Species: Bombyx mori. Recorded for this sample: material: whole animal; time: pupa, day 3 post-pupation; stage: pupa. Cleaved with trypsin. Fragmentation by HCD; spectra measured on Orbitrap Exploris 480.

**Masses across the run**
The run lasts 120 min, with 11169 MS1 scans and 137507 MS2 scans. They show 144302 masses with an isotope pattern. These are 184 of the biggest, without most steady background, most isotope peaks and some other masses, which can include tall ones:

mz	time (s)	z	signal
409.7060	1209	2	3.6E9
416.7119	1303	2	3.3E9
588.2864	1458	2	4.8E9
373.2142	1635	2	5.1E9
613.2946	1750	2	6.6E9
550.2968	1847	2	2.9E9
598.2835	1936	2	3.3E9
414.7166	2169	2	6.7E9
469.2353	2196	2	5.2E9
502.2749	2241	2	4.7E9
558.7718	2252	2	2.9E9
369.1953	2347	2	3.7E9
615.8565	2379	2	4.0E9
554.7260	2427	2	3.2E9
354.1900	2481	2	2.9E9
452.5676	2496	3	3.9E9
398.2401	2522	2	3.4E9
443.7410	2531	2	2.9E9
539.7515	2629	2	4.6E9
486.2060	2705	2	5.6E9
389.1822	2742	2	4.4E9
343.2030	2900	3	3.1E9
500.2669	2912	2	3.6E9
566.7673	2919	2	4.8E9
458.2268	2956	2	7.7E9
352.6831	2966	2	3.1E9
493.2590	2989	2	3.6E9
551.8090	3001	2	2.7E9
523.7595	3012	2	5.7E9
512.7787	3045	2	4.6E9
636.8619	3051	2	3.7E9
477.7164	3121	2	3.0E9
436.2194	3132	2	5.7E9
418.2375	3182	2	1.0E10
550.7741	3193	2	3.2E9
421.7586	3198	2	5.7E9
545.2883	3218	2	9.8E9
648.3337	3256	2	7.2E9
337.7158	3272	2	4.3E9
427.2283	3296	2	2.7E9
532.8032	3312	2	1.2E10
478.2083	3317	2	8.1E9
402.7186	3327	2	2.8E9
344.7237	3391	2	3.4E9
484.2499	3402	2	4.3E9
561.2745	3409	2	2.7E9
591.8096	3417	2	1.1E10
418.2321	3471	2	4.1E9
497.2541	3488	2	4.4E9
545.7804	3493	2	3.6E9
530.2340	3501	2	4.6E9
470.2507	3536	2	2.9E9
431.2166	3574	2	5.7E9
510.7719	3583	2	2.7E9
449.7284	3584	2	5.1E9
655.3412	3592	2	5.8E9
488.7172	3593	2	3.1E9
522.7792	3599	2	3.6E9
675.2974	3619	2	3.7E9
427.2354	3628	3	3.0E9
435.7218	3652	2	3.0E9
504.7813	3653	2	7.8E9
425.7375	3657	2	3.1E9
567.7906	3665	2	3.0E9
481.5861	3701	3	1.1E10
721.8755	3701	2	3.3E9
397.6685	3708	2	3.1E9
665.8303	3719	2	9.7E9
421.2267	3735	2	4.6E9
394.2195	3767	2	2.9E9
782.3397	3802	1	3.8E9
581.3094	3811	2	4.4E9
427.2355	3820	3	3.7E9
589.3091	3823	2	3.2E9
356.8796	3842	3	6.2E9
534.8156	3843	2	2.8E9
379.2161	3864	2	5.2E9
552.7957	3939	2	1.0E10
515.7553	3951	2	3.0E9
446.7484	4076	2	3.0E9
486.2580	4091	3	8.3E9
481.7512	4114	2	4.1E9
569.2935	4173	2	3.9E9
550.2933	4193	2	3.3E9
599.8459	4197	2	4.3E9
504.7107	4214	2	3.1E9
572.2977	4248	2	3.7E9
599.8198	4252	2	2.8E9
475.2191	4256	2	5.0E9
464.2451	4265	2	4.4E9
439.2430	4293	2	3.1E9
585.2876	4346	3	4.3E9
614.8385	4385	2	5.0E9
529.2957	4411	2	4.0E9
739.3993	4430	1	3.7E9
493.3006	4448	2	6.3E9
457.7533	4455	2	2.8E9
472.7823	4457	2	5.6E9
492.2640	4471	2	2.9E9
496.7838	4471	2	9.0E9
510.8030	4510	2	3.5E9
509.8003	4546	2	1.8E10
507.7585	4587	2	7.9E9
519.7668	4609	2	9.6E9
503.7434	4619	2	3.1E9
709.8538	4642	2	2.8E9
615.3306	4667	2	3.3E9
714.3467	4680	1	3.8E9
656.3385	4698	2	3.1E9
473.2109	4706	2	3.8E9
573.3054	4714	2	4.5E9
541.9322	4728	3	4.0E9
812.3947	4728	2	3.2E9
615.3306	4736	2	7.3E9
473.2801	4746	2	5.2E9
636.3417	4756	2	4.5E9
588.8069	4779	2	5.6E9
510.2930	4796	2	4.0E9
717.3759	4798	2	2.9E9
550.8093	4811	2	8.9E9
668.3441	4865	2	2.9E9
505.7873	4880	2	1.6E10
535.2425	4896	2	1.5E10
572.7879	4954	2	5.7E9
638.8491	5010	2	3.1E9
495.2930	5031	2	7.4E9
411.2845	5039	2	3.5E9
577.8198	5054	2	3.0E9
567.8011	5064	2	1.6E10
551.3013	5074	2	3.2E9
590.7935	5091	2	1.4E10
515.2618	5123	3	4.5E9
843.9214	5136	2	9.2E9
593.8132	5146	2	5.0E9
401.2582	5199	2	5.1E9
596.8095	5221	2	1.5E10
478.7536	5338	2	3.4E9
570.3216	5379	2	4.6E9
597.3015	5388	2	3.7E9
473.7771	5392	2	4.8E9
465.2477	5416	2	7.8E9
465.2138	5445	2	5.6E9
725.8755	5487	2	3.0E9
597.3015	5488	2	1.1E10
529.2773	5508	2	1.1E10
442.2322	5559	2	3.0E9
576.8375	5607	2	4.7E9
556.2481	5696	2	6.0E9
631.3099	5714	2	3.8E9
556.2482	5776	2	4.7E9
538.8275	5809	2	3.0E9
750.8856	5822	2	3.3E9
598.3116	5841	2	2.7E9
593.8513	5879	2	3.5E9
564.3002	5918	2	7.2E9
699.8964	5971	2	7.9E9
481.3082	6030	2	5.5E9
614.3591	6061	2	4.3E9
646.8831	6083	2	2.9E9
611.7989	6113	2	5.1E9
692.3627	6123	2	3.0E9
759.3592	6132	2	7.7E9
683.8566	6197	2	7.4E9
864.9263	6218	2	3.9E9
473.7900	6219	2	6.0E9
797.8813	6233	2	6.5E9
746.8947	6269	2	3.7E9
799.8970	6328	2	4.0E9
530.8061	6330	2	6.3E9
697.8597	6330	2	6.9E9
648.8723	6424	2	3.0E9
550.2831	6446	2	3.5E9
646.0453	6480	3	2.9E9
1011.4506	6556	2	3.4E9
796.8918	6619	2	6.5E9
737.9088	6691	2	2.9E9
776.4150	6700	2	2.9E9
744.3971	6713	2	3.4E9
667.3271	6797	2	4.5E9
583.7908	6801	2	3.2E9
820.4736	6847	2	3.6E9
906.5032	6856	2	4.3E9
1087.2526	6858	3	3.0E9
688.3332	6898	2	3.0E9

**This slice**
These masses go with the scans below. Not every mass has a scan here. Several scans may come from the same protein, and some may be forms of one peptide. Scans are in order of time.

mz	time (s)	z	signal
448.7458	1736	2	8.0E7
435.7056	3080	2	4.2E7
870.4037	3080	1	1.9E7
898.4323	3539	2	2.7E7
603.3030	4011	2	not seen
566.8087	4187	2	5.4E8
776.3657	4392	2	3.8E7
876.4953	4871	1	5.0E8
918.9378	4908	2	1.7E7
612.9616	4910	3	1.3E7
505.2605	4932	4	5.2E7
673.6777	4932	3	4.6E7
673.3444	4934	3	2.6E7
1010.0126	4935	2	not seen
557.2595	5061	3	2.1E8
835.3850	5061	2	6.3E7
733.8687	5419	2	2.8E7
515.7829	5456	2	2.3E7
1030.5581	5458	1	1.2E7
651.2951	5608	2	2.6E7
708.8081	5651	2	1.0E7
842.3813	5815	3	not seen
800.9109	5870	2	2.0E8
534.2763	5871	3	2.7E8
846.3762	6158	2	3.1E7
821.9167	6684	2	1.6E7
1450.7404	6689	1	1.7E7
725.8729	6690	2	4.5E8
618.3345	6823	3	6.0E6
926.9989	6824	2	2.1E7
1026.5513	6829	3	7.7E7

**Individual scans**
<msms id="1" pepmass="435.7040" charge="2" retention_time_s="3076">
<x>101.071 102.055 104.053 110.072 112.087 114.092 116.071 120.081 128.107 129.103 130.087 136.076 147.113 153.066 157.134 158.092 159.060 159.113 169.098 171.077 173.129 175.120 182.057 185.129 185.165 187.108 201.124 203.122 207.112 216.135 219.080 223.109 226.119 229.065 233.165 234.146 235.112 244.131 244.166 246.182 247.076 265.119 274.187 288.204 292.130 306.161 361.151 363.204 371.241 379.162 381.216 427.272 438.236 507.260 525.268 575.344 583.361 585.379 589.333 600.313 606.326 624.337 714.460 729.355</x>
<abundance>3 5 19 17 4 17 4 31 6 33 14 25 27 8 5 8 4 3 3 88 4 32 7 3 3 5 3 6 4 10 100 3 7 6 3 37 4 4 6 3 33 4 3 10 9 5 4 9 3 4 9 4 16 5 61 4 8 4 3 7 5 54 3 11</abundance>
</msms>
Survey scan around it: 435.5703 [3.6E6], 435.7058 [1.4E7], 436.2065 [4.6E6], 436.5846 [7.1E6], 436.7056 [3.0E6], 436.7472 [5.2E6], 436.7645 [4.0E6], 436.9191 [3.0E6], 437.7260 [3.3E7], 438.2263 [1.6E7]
Rank 1: DMVSGFSK
Confidence: secure
Peak labels: a2 219.080; y5 525.268; y6 624.337; y2 234.146; b2 247.076; y1-H2O 129.103; imm F 120.081; y1 147.113; imm M 104.053; y4 438.236; y1-NH3 130.087; y2-H2O 216.135; internal SGF 292.130; y3-H2O 363.204; y3 381.216; internal VSG-H2O 226.119; b2-H2O 229.065; y6-H2O 606.326; y5-H2O 507.260; internal VS 187.108; internal SGFS 379.162; internal VSG 244.131; internal VS-CO 159.113; internal VS-H2O 169.098

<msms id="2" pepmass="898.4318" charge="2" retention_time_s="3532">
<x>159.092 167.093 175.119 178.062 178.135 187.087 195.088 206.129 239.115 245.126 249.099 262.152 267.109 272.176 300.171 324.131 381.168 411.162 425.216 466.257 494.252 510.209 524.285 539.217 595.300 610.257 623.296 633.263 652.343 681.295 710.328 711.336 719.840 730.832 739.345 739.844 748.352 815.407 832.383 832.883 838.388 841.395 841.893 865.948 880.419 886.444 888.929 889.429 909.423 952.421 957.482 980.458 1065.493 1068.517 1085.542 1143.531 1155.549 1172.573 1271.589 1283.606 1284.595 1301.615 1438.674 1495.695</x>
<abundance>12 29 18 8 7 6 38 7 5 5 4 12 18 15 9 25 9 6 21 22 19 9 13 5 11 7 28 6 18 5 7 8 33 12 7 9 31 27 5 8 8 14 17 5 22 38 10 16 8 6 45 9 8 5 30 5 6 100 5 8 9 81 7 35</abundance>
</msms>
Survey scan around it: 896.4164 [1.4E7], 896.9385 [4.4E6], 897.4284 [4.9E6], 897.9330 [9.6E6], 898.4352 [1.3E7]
Rank 1: LWGHESQAAYQVYSR via the M+1 peak
Confidence: secure
Peak labels: y10 1172.573; y11 1301.615; y8 957.482; y7 886.444; internal GH 195.088; y13 1495.695; y12++ 719.840; y13++ 748.352; y9 1085.542; internal GH-CO 167.093; b5 623.296; y6 815.407; internal GHE 324.131; a4 466.257; y3 425.216; b4 494.252; y1 175.119; internal HE 267.109; y5 652.343; y14++ isotope 841.893; precursor-NH3++ 889.429; a2 272.176; y14++ 841.395; y4 524.285; y2 262.152; imm W 159.092; a5 595.300; precursor-H2O++ 888.929; y11-NH3 1284.595; internal WGHE 510.209; b9 980.458; y13-NH3++ 739.844; internal WGH 381.168; b2 300.171; y11-H2O 1283.606; y14-NH3++ 832.883; b8 909.423; b6 isotope 711.336; b7 838.388; y12 1438.674; b6 710.328; y13-H2O++ 739.345; internal GHES 411.162; y10-NH3 1155.549; b11 1271.589; y9-NH3 1068.517; internal HE-CO 239.115; y14-H2O++ 832.383; b10 1143.531; y2-NH3 245.126; internal HE-H2O 249.099

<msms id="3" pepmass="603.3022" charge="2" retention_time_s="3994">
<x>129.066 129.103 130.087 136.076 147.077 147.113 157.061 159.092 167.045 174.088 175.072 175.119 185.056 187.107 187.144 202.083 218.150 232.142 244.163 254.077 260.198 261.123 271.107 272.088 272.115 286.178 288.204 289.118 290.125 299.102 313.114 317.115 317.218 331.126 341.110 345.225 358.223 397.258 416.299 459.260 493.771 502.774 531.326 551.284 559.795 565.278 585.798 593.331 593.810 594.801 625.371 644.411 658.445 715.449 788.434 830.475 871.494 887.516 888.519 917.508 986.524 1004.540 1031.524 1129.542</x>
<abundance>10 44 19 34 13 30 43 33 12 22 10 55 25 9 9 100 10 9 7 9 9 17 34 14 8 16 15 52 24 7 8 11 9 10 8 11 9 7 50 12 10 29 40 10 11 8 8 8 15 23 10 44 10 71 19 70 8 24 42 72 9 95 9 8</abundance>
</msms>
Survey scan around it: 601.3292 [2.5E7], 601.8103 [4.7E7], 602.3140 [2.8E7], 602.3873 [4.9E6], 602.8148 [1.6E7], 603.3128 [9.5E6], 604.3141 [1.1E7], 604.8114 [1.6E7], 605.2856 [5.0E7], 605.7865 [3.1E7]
Rank 1: SSGWYLDHLK
Confidence: probable
Peak labels: y1-H2O 129.103; b2-H2O 157.061; imm Y 136.076; imm W 159.092; y1 147.113; y6 788.434; y1-NH3 130.087; a2 147.077; b2 175.072; y5 625.371; y2 260.198; y3 397.258

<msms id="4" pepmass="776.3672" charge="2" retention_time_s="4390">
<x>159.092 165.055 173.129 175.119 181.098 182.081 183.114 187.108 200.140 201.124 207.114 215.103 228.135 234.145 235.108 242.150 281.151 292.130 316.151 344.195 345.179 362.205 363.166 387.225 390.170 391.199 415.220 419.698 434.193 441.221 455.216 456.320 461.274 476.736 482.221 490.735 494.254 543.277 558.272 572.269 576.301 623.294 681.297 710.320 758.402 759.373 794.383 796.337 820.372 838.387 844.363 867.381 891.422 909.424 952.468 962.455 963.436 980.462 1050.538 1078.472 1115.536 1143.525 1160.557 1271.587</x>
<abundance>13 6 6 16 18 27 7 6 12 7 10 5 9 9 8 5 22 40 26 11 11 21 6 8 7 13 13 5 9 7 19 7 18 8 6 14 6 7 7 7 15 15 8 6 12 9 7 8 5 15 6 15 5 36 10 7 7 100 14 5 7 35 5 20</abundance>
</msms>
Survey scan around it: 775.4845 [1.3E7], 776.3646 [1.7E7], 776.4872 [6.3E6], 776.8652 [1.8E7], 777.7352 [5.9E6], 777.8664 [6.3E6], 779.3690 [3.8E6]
Rank 1: LWGHESQAAYQVY
Confidence: secure
Peak labels: b9 980.462; internal YQ 292.130; b8 909.424; b10 1143.525; y1 182.081; y2 281.151; b11 1271.587; b8++ 455.216; b7 838.387; b5 623.294; b9++ 490.735; imm W 159.092; y3-H2O 391.199; internal QV-CO 200.140; a9 952.468; internal AY-CO 207.114; internal QV 228.135; internal AY 235.108; a10 1115.536; b9-H2O 962.455; b9-NH3 963.436; y4 572.269; internal AYQ 363.166; b4 494.254; b9-NH3++ 482.221; b7++ 419.698; b7-H2O 820.372; b8-H2O 891.422

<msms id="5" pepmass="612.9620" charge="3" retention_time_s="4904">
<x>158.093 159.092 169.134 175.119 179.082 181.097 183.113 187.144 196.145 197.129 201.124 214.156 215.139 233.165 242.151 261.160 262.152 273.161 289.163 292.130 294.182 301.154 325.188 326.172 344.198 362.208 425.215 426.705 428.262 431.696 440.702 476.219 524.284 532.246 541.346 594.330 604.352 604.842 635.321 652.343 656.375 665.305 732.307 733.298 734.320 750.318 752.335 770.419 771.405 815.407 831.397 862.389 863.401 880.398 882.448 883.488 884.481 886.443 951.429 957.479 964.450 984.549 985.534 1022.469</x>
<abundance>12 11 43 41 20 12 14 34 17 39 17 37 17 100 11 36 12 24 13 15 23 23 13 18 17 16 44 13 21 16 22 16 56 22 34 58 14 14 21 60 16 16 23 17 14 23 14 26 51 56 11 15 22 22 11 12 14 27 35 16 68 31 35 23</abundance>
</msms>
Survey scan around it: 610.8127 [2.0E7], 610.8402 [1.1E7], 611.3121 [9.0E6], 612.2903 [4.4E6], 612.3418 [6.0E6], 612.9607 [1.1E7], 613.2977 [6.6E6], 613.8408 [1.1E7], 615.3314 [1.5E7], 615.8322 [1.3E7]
Rank 1: (ac)-LWGHESQAAYQVYSR
Confidence: favoured
Peak labels: y5 652.343; y6 815.407; y4 524.284; y3 425.215; y1 175.119; b8 951.429; y7 886.443; b9 1022.469; b7 880.398; b7++ 440.702; y5-NH3 635.321; b5 665.305; b8++ 476.219; y8 957.479; b7-H2O++ 431.696; b7-H2O 862.389; b6 752.335; b6-H2O 734.320; y2 262.152; y1-NH3 158.093; imm W 159.092

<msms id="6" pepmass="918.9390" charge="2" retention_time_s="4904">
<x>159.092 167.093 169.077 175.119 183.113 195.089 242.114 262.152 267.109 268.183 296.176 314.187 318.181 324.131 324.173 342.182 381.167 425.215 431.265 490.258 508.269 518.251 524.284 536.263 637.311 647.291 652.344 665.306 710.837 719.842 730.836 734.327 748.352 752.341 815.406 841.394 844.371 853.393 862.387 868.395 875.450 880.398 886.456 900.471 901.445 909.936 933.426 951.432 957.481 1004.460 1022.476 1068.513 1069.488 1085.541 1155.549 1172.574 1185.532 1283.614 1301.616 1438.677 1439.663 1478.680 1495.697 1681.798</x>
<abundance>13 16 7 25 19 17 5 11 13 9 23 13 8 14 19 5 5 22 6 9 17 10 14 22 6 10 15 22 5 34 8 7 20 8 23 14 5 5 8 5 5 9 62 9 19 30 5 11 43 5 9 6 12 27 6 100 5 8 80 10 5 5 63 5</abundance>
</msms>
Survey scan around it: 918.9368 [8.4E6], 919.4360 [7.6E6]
Rank 1: (ac)-LWGHESQAAYQVYSR
Confidence: probable
Peak labels: y10 1172.574; y11 1301.616; y13 1495.697; y8 957.481; y12++ 719.842; precursor-H2O++ 909.936; y9 1085.541; y1 175.119; y6 815.406; y3 425.215; b4 536.263; b5 665.306; y13++ 748.352; b2-H2O 324.173; a4 508.269; internal GH 195.089; internal GH-CO 167.093; y5 652.344; y4 524.284; y14++ 841.394; internal GHE 324.131; internal HE 267.109; imm W 159.092; a2 314.187; y2 262.152; b8 951.432; y12 1438.677; b4-H2O 518.251; b5-H2O 647.291; b9 1022.476; b7 880.398; b6 752.341; y11-H2O 1283.614; b7-H2O 862.387; b6-H2O 734.327; y9-NH3 1068.513; a5 637.311; y10-NH3 1155.549; y13-NH3 1478.680; b2 342.182; y12-H2O++ 710.837; internal WGH 381.167; b10 1185.532; b8-H2O 933.426; b9-H2O 1004.460

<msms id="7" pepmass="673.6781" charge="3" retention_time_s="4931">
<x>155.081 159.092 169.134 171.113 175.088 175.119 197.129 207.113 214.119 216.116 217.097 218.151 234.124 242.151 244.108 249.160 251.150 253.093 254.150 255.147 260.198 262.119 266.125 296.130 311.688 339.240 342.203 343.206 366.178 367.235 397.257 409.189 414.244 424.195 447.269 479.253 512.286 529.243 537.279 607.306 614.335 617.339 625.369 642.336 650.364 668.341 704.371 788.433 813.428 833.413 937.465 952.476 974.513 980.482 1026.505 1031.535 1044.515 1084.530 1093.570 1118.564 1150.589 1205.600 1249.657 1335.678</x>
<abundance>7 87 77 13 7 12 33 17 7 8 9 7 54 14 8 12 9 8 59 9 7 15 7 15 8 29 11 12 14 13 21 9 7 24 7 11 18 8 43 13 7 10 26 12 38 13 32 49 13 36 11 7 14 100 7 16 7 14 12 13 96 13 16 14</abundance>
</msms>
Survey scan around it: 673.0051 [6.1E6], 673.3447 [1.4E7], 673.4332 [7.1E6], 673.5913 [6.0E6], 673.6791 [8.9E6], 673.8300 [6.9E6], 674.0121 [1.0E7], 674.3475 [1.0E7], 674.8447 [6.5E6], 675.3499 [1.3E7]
Rank 1: ASHQLIYSSGWYLDHLK via the M+1 peak
Confidence: secure
Peak labels: imm W 159.092; y6 788.433; b5 537.279; b6 650.364; y5 625.369; b4 424.195; y3 397.257; y4 512.286; y8 1031.535; internal LDH 366.178; y7 974.513; y9 1118.564; b7 813.428; y10 1205.600; internal YLDH 529.243; y2 260.198; b10 1044.515; b10-H2O 1026.505

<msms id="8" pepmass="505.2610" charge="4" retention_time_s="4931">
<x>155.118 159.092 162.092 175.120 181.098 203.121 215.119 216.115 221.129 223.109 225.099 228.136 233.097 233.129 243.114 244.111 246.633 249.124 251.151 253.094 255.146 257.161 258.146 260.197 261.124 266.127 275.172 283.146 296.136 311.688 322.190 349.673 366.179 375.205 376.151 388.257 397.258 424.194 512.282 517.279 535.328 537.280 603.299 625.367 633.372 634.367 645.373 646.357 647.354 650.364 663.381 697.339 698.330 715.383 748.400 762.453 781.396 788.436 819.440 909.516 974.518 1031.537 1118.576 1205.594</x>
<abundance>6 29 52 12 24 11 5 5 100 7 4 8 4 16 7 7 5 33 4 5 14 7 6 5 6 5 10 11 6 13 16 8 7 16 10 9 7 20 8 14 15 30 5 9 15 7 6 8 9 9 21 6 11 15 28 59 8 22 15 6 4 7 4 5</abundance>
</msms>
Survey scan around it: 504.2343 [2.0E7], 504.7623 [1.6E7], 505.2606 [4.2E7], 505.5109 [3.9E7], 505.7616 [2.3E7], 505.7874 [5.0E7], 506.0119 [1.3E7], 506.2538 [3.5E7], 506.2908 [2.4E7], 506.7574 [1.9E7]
Against scan 3, this peptide measures about 812.43 Da heavier. The peaks in common include scan 3's y2, y3, y5 and y6.
Rank 1: ASHQLIYSSGWYLDHLK
Confidence: secure
Peak labels: b5 537.280; imm W 159.092; y6 788.436; b4 424.194; y5 625.367; b6 650.364; y4 512.282; internal LDH 366.179; y3 397.258; y8 1031.537; b12++ 697.339; b3 296.136; y10++ 603.299; y2 260.197; y10 1205.594; y7 974.518; y9 1118.576
Likely interfering peptide: TFVQFLQK (2+, m/z 505.79): b2 249.124; y2 275.172; y3 388.257; y4 535.328; y5 663.381; y6 762.453

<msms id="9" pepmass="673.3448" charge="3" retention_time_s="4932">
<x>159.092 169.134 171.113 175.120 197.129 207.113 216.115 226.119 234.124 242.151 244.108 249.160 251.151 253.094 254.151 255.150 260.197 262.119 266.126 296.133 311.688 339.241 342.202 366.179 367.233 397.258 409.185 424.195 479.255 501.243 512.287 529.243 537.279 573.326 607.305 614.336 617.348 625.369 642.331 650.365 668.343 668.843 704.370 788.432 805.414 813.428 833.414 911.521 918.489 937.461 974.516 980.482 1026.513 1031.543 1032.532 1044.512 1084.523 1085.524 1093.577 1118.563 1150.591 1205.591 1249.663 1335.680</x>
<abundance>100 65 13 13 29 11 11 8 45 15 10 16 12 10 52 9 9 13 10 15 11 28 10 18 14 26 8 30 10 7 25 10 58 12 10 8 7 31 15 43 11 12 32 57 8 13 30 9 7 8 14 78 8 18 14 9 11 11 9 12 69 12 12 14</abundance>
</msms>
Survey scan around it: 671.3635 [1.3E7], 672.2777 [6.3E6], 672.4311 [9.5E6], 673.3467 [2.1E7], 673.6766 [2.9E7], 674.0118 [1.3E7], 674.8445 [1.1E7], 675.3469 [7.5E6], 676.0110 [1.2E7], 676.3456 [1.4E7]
The same neutral mass as scan 8, at another charge and at about the same time. Shared peaks include scan 8's y3, y4, y5, y6, y7, y8, y9 and y10.
Rank 1: ASHQLIYSSGWYLDHLK
Confidence: secure
Peak labels: imm W 159.092; b5 537.279; y6 788.432; b6 650.365; y5 625.369; b4 424.195; y3 397.258; y4 512.287; y8 1031.543; internal LDH 366.179; b3 296.133; y7 974.516; b7 813.428; y10 1205.591; y9 1118.563; internal YLDH 529.243; y2 260.197; b10 1044.512; b10-H2O 1026.513

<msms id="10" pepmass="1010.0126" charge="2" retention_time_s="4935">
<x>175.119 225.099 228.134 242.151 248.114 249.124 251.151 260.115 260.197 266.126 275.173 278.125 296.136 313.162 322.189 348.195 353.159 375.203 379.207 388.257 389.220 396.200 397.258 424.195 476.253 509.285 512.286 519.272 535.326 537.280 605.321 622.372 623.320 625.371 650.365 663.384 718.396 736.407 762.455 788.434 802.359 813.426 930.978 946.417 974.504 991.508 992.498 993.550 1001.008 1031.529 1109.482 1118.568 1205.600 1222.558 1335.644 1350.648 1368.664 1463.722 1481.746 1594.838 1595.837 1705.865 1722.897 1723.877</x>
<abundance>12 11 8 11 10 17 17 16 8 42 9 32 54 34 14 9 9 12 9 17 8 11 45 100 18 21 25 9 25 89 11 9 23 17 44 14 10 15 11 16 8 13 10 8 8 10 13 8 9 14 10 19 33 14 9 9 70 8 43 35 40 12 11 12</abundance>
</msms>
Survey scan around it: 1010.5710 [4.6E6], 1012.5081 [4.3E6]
Rank 1: ASHQLIYSSGWYLDHLK via the M+1 peak
Confidence: secure
Peak labels: b4 424.195; b5 537.280; y11 1368.664; b3 296.136; y3 397.258; b6 650.365; y12 1481.746; internal HQ 266.126; y13 isotope 1595.837; y13 1594.838; y10 1205.600; b3-H2O 278.125; y4 512.286; a5 509.285; y9 1118.568; internal HL 251.151; y5 625.371; y6 788.434; y8 1031.529; b7 813.426; y14-NH3 1705.865; internal SH 225.099; y14 1722.897; internal QL 242.151; a4 396.200; precursor-NH3++ 1001.008; b5-H2O 519.272; internal HQL 379.207; a6 622.372; internal SHQ 353.159; y11-H2O 1350.648; y2 260.197

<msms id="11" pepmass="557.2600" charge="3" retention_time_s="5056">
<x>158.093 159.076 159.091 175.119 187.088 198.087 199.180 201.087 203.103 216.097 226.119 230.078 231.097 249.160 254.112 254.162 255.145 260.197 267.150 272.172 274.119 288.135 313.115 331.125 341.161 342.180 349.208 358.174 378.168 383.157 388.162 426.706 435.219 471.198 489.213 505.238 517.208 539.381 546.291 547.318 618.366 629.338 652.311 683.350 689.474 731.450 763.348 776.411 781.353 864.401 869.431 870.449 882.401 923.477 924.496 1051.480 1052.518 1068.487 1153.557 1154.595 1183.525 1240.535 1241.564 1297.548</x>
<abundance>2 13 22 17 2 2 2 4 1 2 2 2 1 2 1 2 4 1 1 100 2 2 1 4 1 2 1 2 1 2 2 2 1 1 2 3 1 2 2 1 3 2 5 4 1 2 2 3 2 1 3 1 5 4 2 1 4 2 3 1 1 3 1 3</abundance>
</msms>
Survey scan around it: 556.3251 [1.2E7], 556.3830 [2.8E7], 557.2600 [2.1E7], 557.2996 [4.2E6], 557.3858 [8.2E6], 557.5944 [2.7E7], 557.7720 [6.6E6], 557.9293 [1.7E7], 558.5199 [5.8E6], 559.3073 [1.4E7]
Rank 1: TGGDWTEFFNKDPR
Confidence: secure
Peak labels: y2 272.172; imm W 159.091; y1 175.119; b2 159.076; b4 331.125; y2-NH3 255.145; y7 923.477; y8 1052.518; y6 776.411; y9 1153.557; internal FNKD 505.238; b3 216.097; y5 629.338; y1-NH3 158.093; internal NKD 358.174; internal GGD 230.078; y2-H2O 254.162; a5 489.213; internal WT 288.135; b3-H2O 198.087; internal TE 231.097; internal TEF 378.168; internal TE-CO 203.103; b5 517.208; b4-H2O 313.115

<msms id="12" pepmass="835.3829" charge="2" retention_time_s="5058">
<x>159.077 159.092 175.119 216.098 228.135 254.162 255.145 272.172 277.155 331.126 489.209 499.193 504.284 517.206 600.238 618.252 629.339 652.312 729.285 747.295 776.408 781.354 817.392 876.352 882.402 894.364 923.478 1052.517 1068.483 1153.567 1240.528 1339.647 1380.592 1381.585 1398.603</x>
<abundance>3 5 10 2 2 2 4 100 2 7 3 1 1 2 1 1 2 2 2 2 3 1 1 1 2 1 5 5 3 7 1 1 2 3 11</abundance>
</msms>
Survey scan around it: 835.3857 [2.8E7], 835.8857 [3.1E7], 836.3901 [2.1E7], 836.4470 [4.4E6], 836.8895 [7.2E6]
The same neutral mass as scan 11, in a different charge state and at about the same time. The peaks in common include that scan's b5, y1, y2, y5, y6, y7, y8 and y9.
Rank 1: TGGDWTEFFNKDPR
Confidence: secure
Peak labels: y2 272.172; b12 1398.603; y1 175.119; y9 1153.567; b4 331.126; y8 1052.517; imm W 159.092; y7 923.478; y2-NH3 255.145; y6 776.408; b12-NH3 1381.585; a5 489.209; b2 159.077; b12-H2O 1380.592; b5 517.206; y2-H2O 254.162; y5 629.339; b7 747.295; b3 216.098; b7-H2O 729.285; y10 1339.647; b8 894.364; b8-H2O 876.352; b6 618.252; b6-H2O 600.238; b5-H2O 499.193

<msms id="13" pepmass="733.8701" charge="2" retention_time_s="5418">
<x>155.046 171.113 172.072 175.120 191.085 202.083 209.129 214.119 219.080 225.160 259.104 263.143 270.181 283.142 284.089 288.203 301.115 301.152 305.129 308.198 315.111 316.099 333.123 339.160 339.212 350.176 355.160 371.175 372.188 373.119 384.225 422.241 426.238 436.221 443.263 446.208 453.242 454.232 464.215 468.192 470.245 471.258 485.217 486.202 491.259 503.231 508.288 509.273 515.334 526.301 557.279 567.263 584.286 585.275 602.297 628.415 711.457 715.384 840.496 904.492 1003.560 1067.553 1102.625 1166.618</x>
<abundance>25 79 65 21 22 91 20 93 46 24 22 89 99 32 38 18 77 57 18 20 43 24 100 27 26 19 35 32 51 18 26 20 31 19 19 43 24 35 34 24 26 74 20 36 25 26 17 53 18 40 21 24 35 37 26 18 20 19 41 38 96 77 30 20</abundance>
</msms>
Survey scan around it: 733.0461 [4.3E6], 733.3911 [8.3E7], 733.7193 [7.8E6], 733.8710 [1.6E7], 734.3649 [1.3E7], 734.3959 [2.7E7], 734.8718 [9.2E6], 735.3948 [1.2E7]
Rank 1: GNEVYEM(ox)LNILR
Confidence: secure
Peak labels: y8-CH4SO 1003.560; y8 1067.553; b3 301.115; b2 172.072; y7-CH4SO 840.496; b3-NH3 284.089; y7 904.492; y9-CH4SO 1102.625; b2-NH3 155.046; y1 175.120; y9 1166.618; y4 515.334; y5 628.415; y2 288.203

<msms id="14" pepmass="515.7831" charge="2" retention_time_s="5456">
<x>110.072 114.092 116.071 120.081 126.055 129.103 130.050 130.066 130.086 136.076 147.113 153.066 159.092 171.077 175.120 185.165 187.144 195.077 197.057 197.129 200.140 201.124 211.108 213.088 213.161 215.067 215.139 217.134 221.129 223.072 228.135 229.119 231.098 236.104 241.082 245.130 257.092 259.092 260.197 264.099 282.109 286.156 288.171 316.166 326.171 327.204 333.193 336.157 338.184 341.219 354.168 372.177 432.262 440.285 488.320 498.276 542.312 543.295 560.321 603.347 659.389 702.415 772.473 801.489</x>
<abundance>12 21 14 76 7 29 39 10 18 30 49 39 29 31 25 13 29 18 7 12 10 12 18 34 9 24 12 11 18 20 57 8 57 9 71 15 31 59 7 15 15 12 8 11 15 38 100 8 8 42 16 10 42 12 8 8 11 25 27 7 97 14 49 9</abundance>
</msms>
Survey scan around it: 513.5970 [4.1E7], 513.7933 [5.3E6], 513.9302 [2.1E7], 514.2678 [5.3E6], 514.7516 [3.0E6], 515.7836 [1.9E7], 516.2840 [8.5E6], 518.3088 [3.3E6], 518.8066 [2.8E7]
Rank 1: (ac)-DTIVQVWK
Confidence: probable
Peak labels: y2 333.193; y5 659.389; b2-H2O 241.082; b2 259.092; a2 231.098; internal VQ 228.135; y6 772.473; y1 147.113; internal IVQ 341.219; y3 432.262; a1 130.050; internal VQV 327.204; y1-H2O 129.103; internal TI-CO 187.144; imm W 159.092; y4 560.321; y4-NH3 543.295; y1-NH3 130.086; b3-H2O 354.168; internal IV-CO 185.165; internal VW 286.156; internal IVQV 440.285; internal TI-H2O 197.129; internal TI 215.139; y2-NH3 316.166; y4-H2O 542.312; internal VQ-CO 200.140; b3 372.177; internal IV 213.161

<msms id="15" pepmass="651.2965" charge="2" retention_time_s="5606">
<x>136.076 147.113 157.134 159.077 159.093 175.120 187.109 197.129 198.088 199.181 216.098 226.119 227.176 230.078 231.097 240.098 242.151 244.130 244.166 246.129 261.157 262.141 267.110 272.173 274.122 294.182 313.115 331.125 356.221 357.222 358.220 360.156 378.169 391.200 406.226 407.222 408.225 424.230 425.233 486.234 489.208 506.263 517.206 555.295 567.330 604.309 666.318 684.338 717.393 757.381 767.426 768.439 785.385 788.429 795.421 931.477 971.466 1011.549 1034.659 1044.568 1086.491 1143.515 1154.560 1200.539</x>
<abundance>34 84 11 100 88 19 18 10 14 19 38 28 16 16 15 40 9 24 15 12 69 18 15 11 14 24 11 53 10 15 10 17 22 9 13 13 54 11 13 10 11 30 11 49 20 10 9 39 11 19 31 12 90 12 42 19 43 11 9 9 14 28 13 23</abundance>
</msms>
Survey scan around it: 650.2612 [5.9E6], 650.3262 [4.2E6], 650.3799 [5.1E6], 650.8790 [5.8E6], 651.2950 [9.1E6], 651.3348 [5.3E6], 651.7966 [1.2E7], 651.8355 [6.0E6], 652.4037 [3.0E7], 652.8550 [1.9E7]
Relative to scan 12, this peptide measures about 368.17 Da lighter. Recurring here: that scan's b2, b3, b4 and b5. Shifted by that mass: that scan's y6 to 408.225 (y3 here), y7 to 555.295 (y4 here), y8 to 684.338 (y5 here), y9 to 785.385 (y6 here), y10 to 971.466 (y7 here).
Rank 1: TGGDWTEFFNK
Confidence: secure
Peak labels: b2 159.077; y6 785.385; imm W 159.093; y1 147.113; y2 261.157; y3 408.225; b4 331.125; y4 555.295; y7 971.466; y5 684.338; b3 216.098; y9 1143.515; y2-NH3 244.130; y10 1200.539; internal TEF 378.169; internal TEF-H2O 360.156; internal GGD 230.078; internal TE 231.097; y8 1086.491; b3-H2O 198.088; a5 489.208; b4-H2O 313.115; b5 517.206; y7++ 486.234; y3-NH3 391.200

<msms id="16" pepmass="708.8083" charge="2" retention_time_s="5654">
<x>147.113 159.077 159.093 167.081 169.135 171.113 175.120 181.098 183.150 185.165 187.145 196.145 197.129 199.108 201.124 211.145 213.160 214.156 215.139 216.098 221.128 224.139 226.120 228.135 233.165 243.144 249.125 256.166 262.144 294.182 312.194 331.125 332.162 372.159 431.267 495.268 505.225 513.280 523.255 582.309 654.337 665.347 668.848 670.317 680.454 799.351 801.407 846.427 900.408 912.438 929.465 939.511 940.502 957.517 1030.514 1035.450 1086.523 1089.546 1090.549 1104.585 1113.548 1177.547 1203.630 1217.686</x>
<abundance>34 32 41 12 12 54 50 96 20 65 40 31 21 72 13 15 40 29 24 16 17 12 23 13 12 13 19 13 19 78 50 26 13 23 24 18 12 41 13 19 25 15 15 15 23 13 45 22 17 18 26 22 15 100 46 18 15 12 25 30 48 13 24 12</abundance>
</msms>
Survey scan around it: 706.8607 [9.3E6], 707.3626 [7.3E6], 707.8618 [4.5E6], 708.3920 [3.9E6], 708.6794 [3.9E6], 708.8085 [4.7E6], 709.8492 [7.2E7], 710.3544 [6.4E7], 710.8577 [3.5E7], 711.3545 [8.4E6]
Against scan 15, the neutral mass is about 115.02 Da heavier. Recurring here: scan 15's b2, b3 and b4. Shifted by that mass: that scan's y1 to 262.144 (y2 here), y3 to 523.255 (y4 here), y4 to 670.317 (y5 here), y5 to 799.351 (y6 here), y6 to 900.408 (y7 here).
Rank 1: TGGDWTEFFNKD
Confidence: probable
Peak labels: imm W 159.093; b2 159.077; b4 331.125; y2 262.144; y7 900.408; b3 216.098; y5 670.317; y4 523.255; y6 799.351

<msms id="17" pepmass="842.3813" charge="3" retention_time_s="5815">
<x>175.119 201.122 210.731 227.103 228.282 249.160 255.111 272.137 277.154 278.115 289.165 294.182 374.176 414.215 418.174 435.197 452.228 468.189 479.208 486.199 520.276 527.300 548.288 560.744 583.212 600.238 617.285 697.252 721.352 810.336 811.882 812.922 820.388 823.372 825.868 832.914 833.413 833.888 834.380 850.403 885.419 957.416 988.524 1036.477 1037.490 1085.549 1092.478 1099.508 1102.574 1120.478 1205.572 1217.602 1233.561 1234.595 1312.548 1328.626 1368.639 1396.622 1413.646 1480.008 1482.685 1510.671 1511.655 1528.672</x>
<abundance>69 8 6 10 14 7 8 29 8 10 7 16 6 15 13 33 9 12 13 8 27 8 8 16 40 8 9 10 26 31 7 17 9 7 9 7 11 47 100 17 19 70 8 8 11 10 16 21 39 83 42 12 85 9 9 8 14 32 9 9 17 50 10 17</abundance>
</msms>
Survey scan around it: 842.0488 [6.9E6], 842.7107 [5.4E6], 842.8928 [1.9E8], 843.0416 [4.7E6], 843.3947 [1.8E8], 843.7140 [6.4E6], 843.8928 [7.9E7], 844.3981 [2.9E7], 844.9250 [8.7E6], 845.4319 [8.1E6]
Rank 1: YIHIGGDEVDLDC(cam)WESNPEFK via the M+2 peak
Confidence: probable
Peak labels: y4 520.276; y6 721.352; b10 1099.508; b8 885.419; y7 850.403; y2 294.182; b3 414.215; b2 277.154; y8 1036.477; b4 527.300; a2 249.160

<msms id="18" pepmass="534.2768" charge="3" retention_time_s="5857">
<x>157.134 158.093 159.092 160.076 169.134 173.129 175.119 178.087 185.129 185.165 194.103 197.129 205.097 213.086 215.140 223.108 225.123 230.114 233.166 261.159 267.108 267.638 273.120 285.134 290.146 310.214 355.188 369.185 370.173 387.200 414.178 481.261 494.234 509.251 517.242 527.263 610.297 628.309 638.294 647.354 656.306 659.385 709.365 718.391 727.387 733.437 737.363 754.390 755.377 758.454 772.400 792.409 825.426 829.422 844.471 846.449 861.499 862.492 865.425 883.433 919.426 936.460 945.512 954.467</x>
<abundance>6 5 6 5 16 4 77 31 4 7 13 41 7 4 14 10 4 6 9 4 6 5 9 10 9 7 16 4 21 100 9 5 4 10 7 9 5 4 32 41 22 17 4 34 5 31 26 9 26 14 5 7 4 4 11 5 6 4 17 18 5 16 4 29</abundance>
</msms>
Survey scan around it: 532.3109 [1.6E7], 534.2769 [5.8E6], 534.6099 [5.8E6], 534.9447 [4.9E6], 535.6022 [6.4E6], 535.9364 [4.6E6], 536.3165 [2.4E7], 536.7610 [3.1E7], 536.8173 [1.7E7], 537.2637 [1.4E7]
Rank 1: ELFHEVQALFPDR
Confidence: secure
Peak labels: y3 387.200; y1 175.119; y5 647.354; y6 718.391; b5-H2O 638.294; b8 954.467; b6-H2O 737.363; b6 755.377; b5 656.306; y3-NH3 370.173; b7 883.433; b7-H2O 865.425; b8-H2O 936.460; a2 215.140; y3++ 194.103; internal FH 285.134; b4-H2O 509.251; y2 290.146; internal LF-CO 233.166; internal FHE 414.178; b4 527.263; y2-NH3 273.120; y4-NH3 517.242; internal HE 267.108; internal AL-CO 157.134; y1-NH3 158.093; y12-H2O++ 727.387; y7 846.449; y4++ 267.638; internal AL 185.129; internal PD 213.086; internal LF 261.159; b2-H2O 225.123; internal HEVQ 494.234; y8 945.512; a5 628.309; y7-NH3 829.422

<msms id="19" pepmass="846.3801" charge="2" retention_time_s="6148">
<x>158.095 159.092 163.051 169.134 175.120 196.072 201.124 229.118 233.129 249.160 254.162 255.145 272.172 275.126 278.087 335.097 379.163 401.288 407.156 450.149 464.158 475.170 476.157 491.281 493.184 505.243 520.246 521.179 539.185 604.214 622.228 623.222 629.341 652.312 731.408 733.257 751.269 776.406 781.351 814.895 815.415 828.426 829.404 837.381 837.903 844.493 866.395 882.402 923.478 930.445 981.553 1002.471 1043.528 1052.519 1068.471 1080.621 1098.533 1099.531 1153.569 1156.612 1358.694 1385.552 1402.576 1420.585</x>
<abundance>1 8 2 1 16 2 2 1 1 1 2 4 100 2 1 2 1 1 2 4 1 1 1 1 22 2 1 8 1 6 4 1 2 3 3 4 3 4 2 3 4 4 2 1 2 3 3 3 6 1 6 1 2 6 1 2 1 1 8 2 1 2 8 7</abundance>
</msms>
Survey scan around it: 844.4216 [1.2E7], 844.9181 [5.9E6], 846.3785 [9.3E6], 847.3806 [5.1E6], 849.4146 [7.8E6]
Relative to scan 11, this peptide measures about 21.99 Da heavier. Shared peaks include scan 11's y1, y2, y5, y6, y7, y8 and y9. Moved by the same mass: that scan's b5 to 539.185.
Rank 1: TGGDWTEFFNKDPR and a sodium ion in place of a proton (+21.982 Da), position not fixed by the fragments
Confidence: probable
Peak labels: y2 272.172; y1 175.120; imm W 159.092; b12-H2O 1402.576; b5-H2O 521.179; y9 1153.569; b12 1420.585; y7 923.478; y8 1052.519; b6-H2O 622.228; y6 776.406; y2-NH3 255.145; b7-H2O 751.269; y5 629.341; internal FNKD 505.243; b4-H2O 335.097; y2-H2O 254.162; b5 539.185; y1-NH3 158.095

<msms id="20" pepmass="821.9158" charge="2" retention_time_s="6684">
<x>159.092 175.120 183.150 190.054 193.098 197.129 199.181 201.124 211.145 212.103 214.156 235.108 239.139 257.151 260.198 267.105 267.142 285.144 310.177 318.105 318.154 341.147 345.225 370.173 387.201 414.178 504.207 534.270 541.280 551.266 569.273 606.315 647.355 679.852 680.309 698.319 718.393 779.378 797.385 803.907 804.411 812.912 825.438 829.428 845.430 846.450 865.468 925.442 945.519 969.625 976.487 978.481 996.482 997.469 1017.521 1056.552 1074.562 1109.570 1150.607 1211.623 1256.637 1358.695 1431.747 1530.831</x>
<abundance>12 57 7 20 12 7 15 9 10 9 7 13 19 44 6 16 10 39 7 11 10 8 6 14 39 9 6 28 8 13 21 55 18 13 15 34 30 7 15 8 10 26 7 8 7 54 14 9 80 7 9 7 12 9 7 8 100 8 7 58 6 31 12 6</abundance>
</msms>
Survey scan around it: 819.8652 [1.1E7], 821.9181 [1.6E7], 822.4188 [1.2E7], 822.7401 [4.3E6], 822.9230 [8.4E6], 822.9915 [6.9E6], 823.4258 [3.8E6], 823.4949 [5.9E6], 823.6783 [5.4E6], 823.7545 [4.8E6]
Against scan 18, the neutral mass is about 42.01 Da heavier. The peaks in common include that scan's y1, y3, y5, y6, y7 and y8. Moved by the same mass: that scan's b4 to 569.273, b5 to 698.319, b6 to 797.385, b7 to 925.442, b8 to 996.482.
Rank 1: (ac)-ELFHEVQALFPDR
Confidence: favoured
Peak labels: y9 1074.562; y8 945.519; y10 1211.623; y1 175.120; y10++ 606.315; y7 846.450; a2 257.151; y3 387.201; b2 285.144; b5 698.319; y11 1358.695; y6 718.393; y4 534.270; precursor-H2O++ 812.912; b4 569.273; y5 647.355; b6 797.385; b5-H2O 680.309; y3-NH3 370.173; b4-H2O 551.266; y11++ 679.852; b8 996.482; internal FHE 414.178; b7 925.442; y7-NH3 829.428; b9 1109.570; y9-H2O 1056.552; a4 541.280; b6-H2O 779.378; b8-H2O 978.481; b10 1256.637

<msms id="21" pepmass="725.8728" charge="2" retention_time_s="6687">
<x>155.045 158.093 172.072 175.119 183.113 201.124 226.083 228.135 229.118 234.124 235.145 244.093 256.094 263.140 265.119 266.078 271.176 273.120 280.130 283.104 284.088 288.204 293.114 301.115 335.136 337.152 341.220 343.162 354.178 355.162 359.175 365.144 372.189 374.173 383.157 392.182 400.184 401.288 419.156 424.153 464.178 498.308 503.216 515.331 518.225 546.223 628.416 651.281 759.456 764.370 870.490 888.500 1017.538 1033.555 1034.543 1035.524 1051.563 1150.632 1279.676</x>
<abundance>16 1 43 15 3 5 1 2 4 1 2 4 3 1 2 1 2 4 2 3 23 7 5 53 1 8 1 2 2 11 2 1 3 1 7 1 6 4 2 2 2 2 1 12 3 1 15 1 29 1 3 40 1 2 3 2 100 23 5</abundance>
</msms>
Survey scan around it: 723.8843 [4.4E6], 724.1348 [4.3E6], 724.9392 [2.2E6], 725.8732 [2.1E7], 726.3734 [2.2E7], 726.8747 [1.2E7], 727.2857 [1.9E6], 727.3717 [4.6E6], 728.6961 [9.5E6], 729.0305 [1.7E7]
Against scan 13, the neutral mass is about 15.99 Da lighter. Shared peaks include scan 13's b2, b3, y1, y2, y4 and y5. Moved by the same mass: scan 13's y7 to 888.500, y8 to 1051.563, y9 to 1150.632.
Rank 1: GNEVYEMLNILR
Confidence: secure
Peak labels: y8 1051.563; b3 301.115; b2 172.072; y7 888.500; y6 759.456; b3-NH3 284.088; y9 1150.632; b2-NH3 155.045; y5 628.416; y1 175.119; y4 515.331; y2 288.204; b4-NH3 383.157; b4 400.184; internal EV-CO 201.124; y10 1279.676; internal YE 293.114; a3 273.120; internal EV 229.118; y3 401.288; internal NE 244.093; y7-H2O 870.490; a4 372.189; y8-NH3 1034.543; b3-H2O 283.104; internal YEM 424.153; internal LN 228.135; y2-NH3 271.176; internal VY-CO 235.145; internal YE-CO 265.119; internal NEV 343.162; y4-NH3 498.308; y8-H2O 1033.555; internal MLN 359.175; internal EVY 392.182; internal NE-H2O 226.083; y1-NH3 158.093; internal LNI 341.220; b5-NH3 546.223; internal VY 263.140; internal EML 374.173

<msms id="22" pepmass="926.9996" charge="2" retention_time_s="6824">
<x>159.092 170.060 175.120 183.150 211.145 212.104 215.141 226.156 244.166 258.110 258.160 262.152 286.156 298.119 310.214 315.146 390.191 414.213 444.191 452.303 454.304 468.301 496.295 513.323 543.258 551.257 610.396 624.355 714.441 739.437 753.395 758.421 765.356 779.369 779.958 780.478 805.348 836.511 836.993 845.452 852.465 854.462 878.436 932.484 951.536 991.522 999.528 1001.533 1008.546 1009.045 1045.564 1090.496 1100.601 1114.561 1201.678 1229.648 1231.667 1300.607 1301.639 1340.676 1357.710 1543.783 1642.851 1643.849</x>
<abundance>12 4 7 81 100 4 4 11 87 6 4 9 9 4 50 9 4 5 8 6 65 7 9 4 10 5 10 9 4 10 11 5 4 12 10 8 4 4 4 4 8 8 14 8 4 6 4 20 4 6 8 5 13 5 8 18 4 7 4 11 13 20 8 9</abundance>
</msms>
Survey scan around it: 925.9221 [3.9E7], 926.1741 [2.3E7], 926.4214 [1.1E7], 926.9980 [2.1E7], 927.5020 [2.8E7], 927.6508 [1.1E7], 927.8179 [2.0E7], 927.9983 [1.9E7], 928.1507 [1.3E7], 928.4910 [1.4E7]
Rank 1: PIVWQEVFDEGVPLPK
Confidence: secure
Peak labels: b2 211.145; y2 244.166; a2 183.150; y4 454.304; b3 310.214; y13 1543.783; y9 1001.533; y11 1229.648; y12 1357.710; y10 1100.601; imm W 159.092; b6 753.395; y2-H2O 226.156; y12-NH3 1340.676; y7 739.437; internal VWQE 543.258; y6 610.396; y14 isotope 1643.849; b4 496.295; internal VW 286.156; internal WQ 315.146; b5 624.355; y8 854.462; y14 1642.851; b7 852.465; internal WQE 444.191; a4 468.301; internal QE 258.110; b9 1114.561; internal VWQ 414.213; b8 999.528; internal VW-CO 258.160

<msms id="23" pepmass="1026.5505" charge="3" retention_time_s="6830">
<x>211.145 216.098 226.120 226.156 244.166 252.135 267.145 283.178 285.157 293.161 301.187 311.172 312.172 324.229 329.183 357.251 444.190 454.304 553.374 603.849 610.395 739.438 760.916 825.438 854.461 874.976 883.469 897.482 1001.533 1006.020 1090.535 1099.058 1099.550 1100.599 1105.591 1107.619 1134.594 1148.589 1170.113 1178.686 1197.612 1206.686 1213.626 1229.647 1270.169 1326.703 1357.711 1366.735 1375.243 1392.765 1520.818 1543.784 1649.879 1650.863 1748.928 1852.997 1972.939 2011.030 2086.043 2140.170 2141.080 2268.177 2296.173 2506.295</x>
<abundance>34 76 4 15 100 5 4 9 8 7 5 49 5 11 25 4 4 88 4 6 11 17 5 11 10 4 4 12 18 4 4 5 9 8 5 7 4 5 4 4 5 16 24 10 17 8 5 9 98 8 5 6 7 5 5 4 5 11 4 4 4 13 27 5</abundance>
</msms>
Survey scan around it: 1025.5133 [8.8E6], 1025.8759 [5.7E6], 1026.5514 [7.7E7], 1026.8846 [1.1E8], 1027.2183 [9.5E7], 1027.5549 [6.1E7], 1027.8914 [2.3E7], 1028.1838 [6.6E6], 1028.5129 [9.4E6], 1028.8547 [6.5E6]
Relative to scan 22, the neutral mass is about 1224.65 Da heavier. The peaks in common include that scan's y4, y6, y8, y9, y10, y11, y12 and y13.
Rank 1: NTIPLLSENSRPIVWQEVFDEGVPLPK
Confidence: secure
Peak labels: y2 244.166; y24++ 1375.243; y4 454.304; b2 216.098; b3-H2O 311.172; internal IP 211.145; b3 329.183; y21++ 1213.626; y9 1001.533; b7 739.438; y22++ 1270.169; y2-H2O 226.156; internal IPL 324.229; y6 610.395; y11 1229.647; y8 854.461; y24-NH3++ 1366.735; y10 1100.599; y23++ 1326.703; y13 1543.784; y19++ 1105.591; a3 301.187; y12 1357.711; b20++ 1170.113; y3 357.251; y16 1852.997; y5 553.374; internal WQE 444.190

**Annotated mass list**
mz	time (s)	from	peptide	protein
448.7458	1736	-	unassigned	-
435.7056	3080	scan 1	DMVSGFSK	BmGlcNAcase2
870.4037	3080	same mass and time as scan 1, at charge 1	DMVSGFSK	BmGlcNAcase2
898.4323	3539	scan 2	LWGHESQAAYQVYSR via the M+1 peak	BmGlcNAcase2
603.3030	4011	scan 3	SSGWYLDHLK	BmGlcNAcase2
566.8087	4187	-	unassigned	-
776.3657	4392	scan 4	LWGHESQAAYQVY	BmGlcNAcase2
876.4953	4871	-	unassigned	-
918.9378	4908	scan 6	(ac)-LWGHESQAAYQVYSR	BmGlcNAcase2
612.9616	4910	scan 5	(ac)-LWGHESQAAYQVYSR (uncertain)	BmGlcNAcase2, if the peptide is right
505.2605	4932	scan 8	ASHQLIYSSGWYLDHLK	BmGlcNAcase2
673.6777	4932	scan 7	ASHQLIYSSGWYLDHLK via the M+1 peak	BmGlcNAcase2
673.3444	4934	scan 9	ASHQLIYSSGWYLDHLK	BmGlcNAcase2
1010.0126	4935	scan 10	ASHQLIYSSGWYLDHLK via the M+1 peak	BmGlcNAcase2
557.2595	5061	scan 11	TGGDWTEFFNKDPR	BmGlcNAcase2
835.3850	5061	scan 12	TGGDWTEFFNKDPR	BmGlcNAcase2
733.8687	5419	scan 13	GNEVYEM(ox)LNILR	BmGlcNAcase2
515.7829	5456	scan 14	(ac)-DTIVQVWK	BmGlcNAcase2
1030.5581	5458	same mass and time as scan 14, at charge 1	(ac)-DTIVQVWK	BmGlcNAcase2
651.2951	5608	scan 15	TGGDWTEFFNK	BmGlcNAcase2
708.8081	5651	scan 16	TGGDWTEFFNKD	BmGlcNAcase2
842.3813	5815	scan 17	YIHIGGDEVDLDC(cam)WESNPEFK via the M+2 peak	BmGlcNAcase2
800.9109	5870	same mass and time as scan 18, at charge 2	ELFHEVQALFPDR	BmGlcNAcase2
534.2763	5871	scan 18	ELFHEVQALFPDR	BmGlcNAcase2
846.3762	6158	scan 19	TGGDWTEFFNKDPR with a sodium ion in place of a proton (+21.982 Da) (unlocalised)	BmGlcNAcase2
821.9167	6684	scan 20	(ac)-ELFHEVQALFPDR (uncertain)	BmGlcNAcase2, if the peptide is right
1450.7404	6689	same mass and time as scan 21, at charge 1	GNEVYEMLNILR	BmGlcNAcase2
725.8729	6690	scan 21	GNEVYEMLNILR	BmGlcNAcase2
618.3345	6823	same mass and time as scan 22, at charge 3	PIVWQEVFDEGVPLPK	BmGlcNAcase2
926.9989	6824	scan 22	PIVWQEVFDEGVPLPK	BmGlcNAcase2
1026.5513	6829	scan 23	NTIPLLSENSRPIVWQEVFDEGVPLPK	BmGlcNAcase2

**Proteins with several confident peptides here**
- Scans 1, 2, 3, 4, 6, 7, 8, 9, 10, 11, 12, 13, 14, 15, 16, 17, 18, 19, 21, 22 and 23: 14 peptides of Beta-hexosaminidase (BmGlcNAcase2, A4PHN7). These scans cover residues 317-350, 371-456 and 495-509 of its 536 residues. Scans 5 and 20 may belong here too.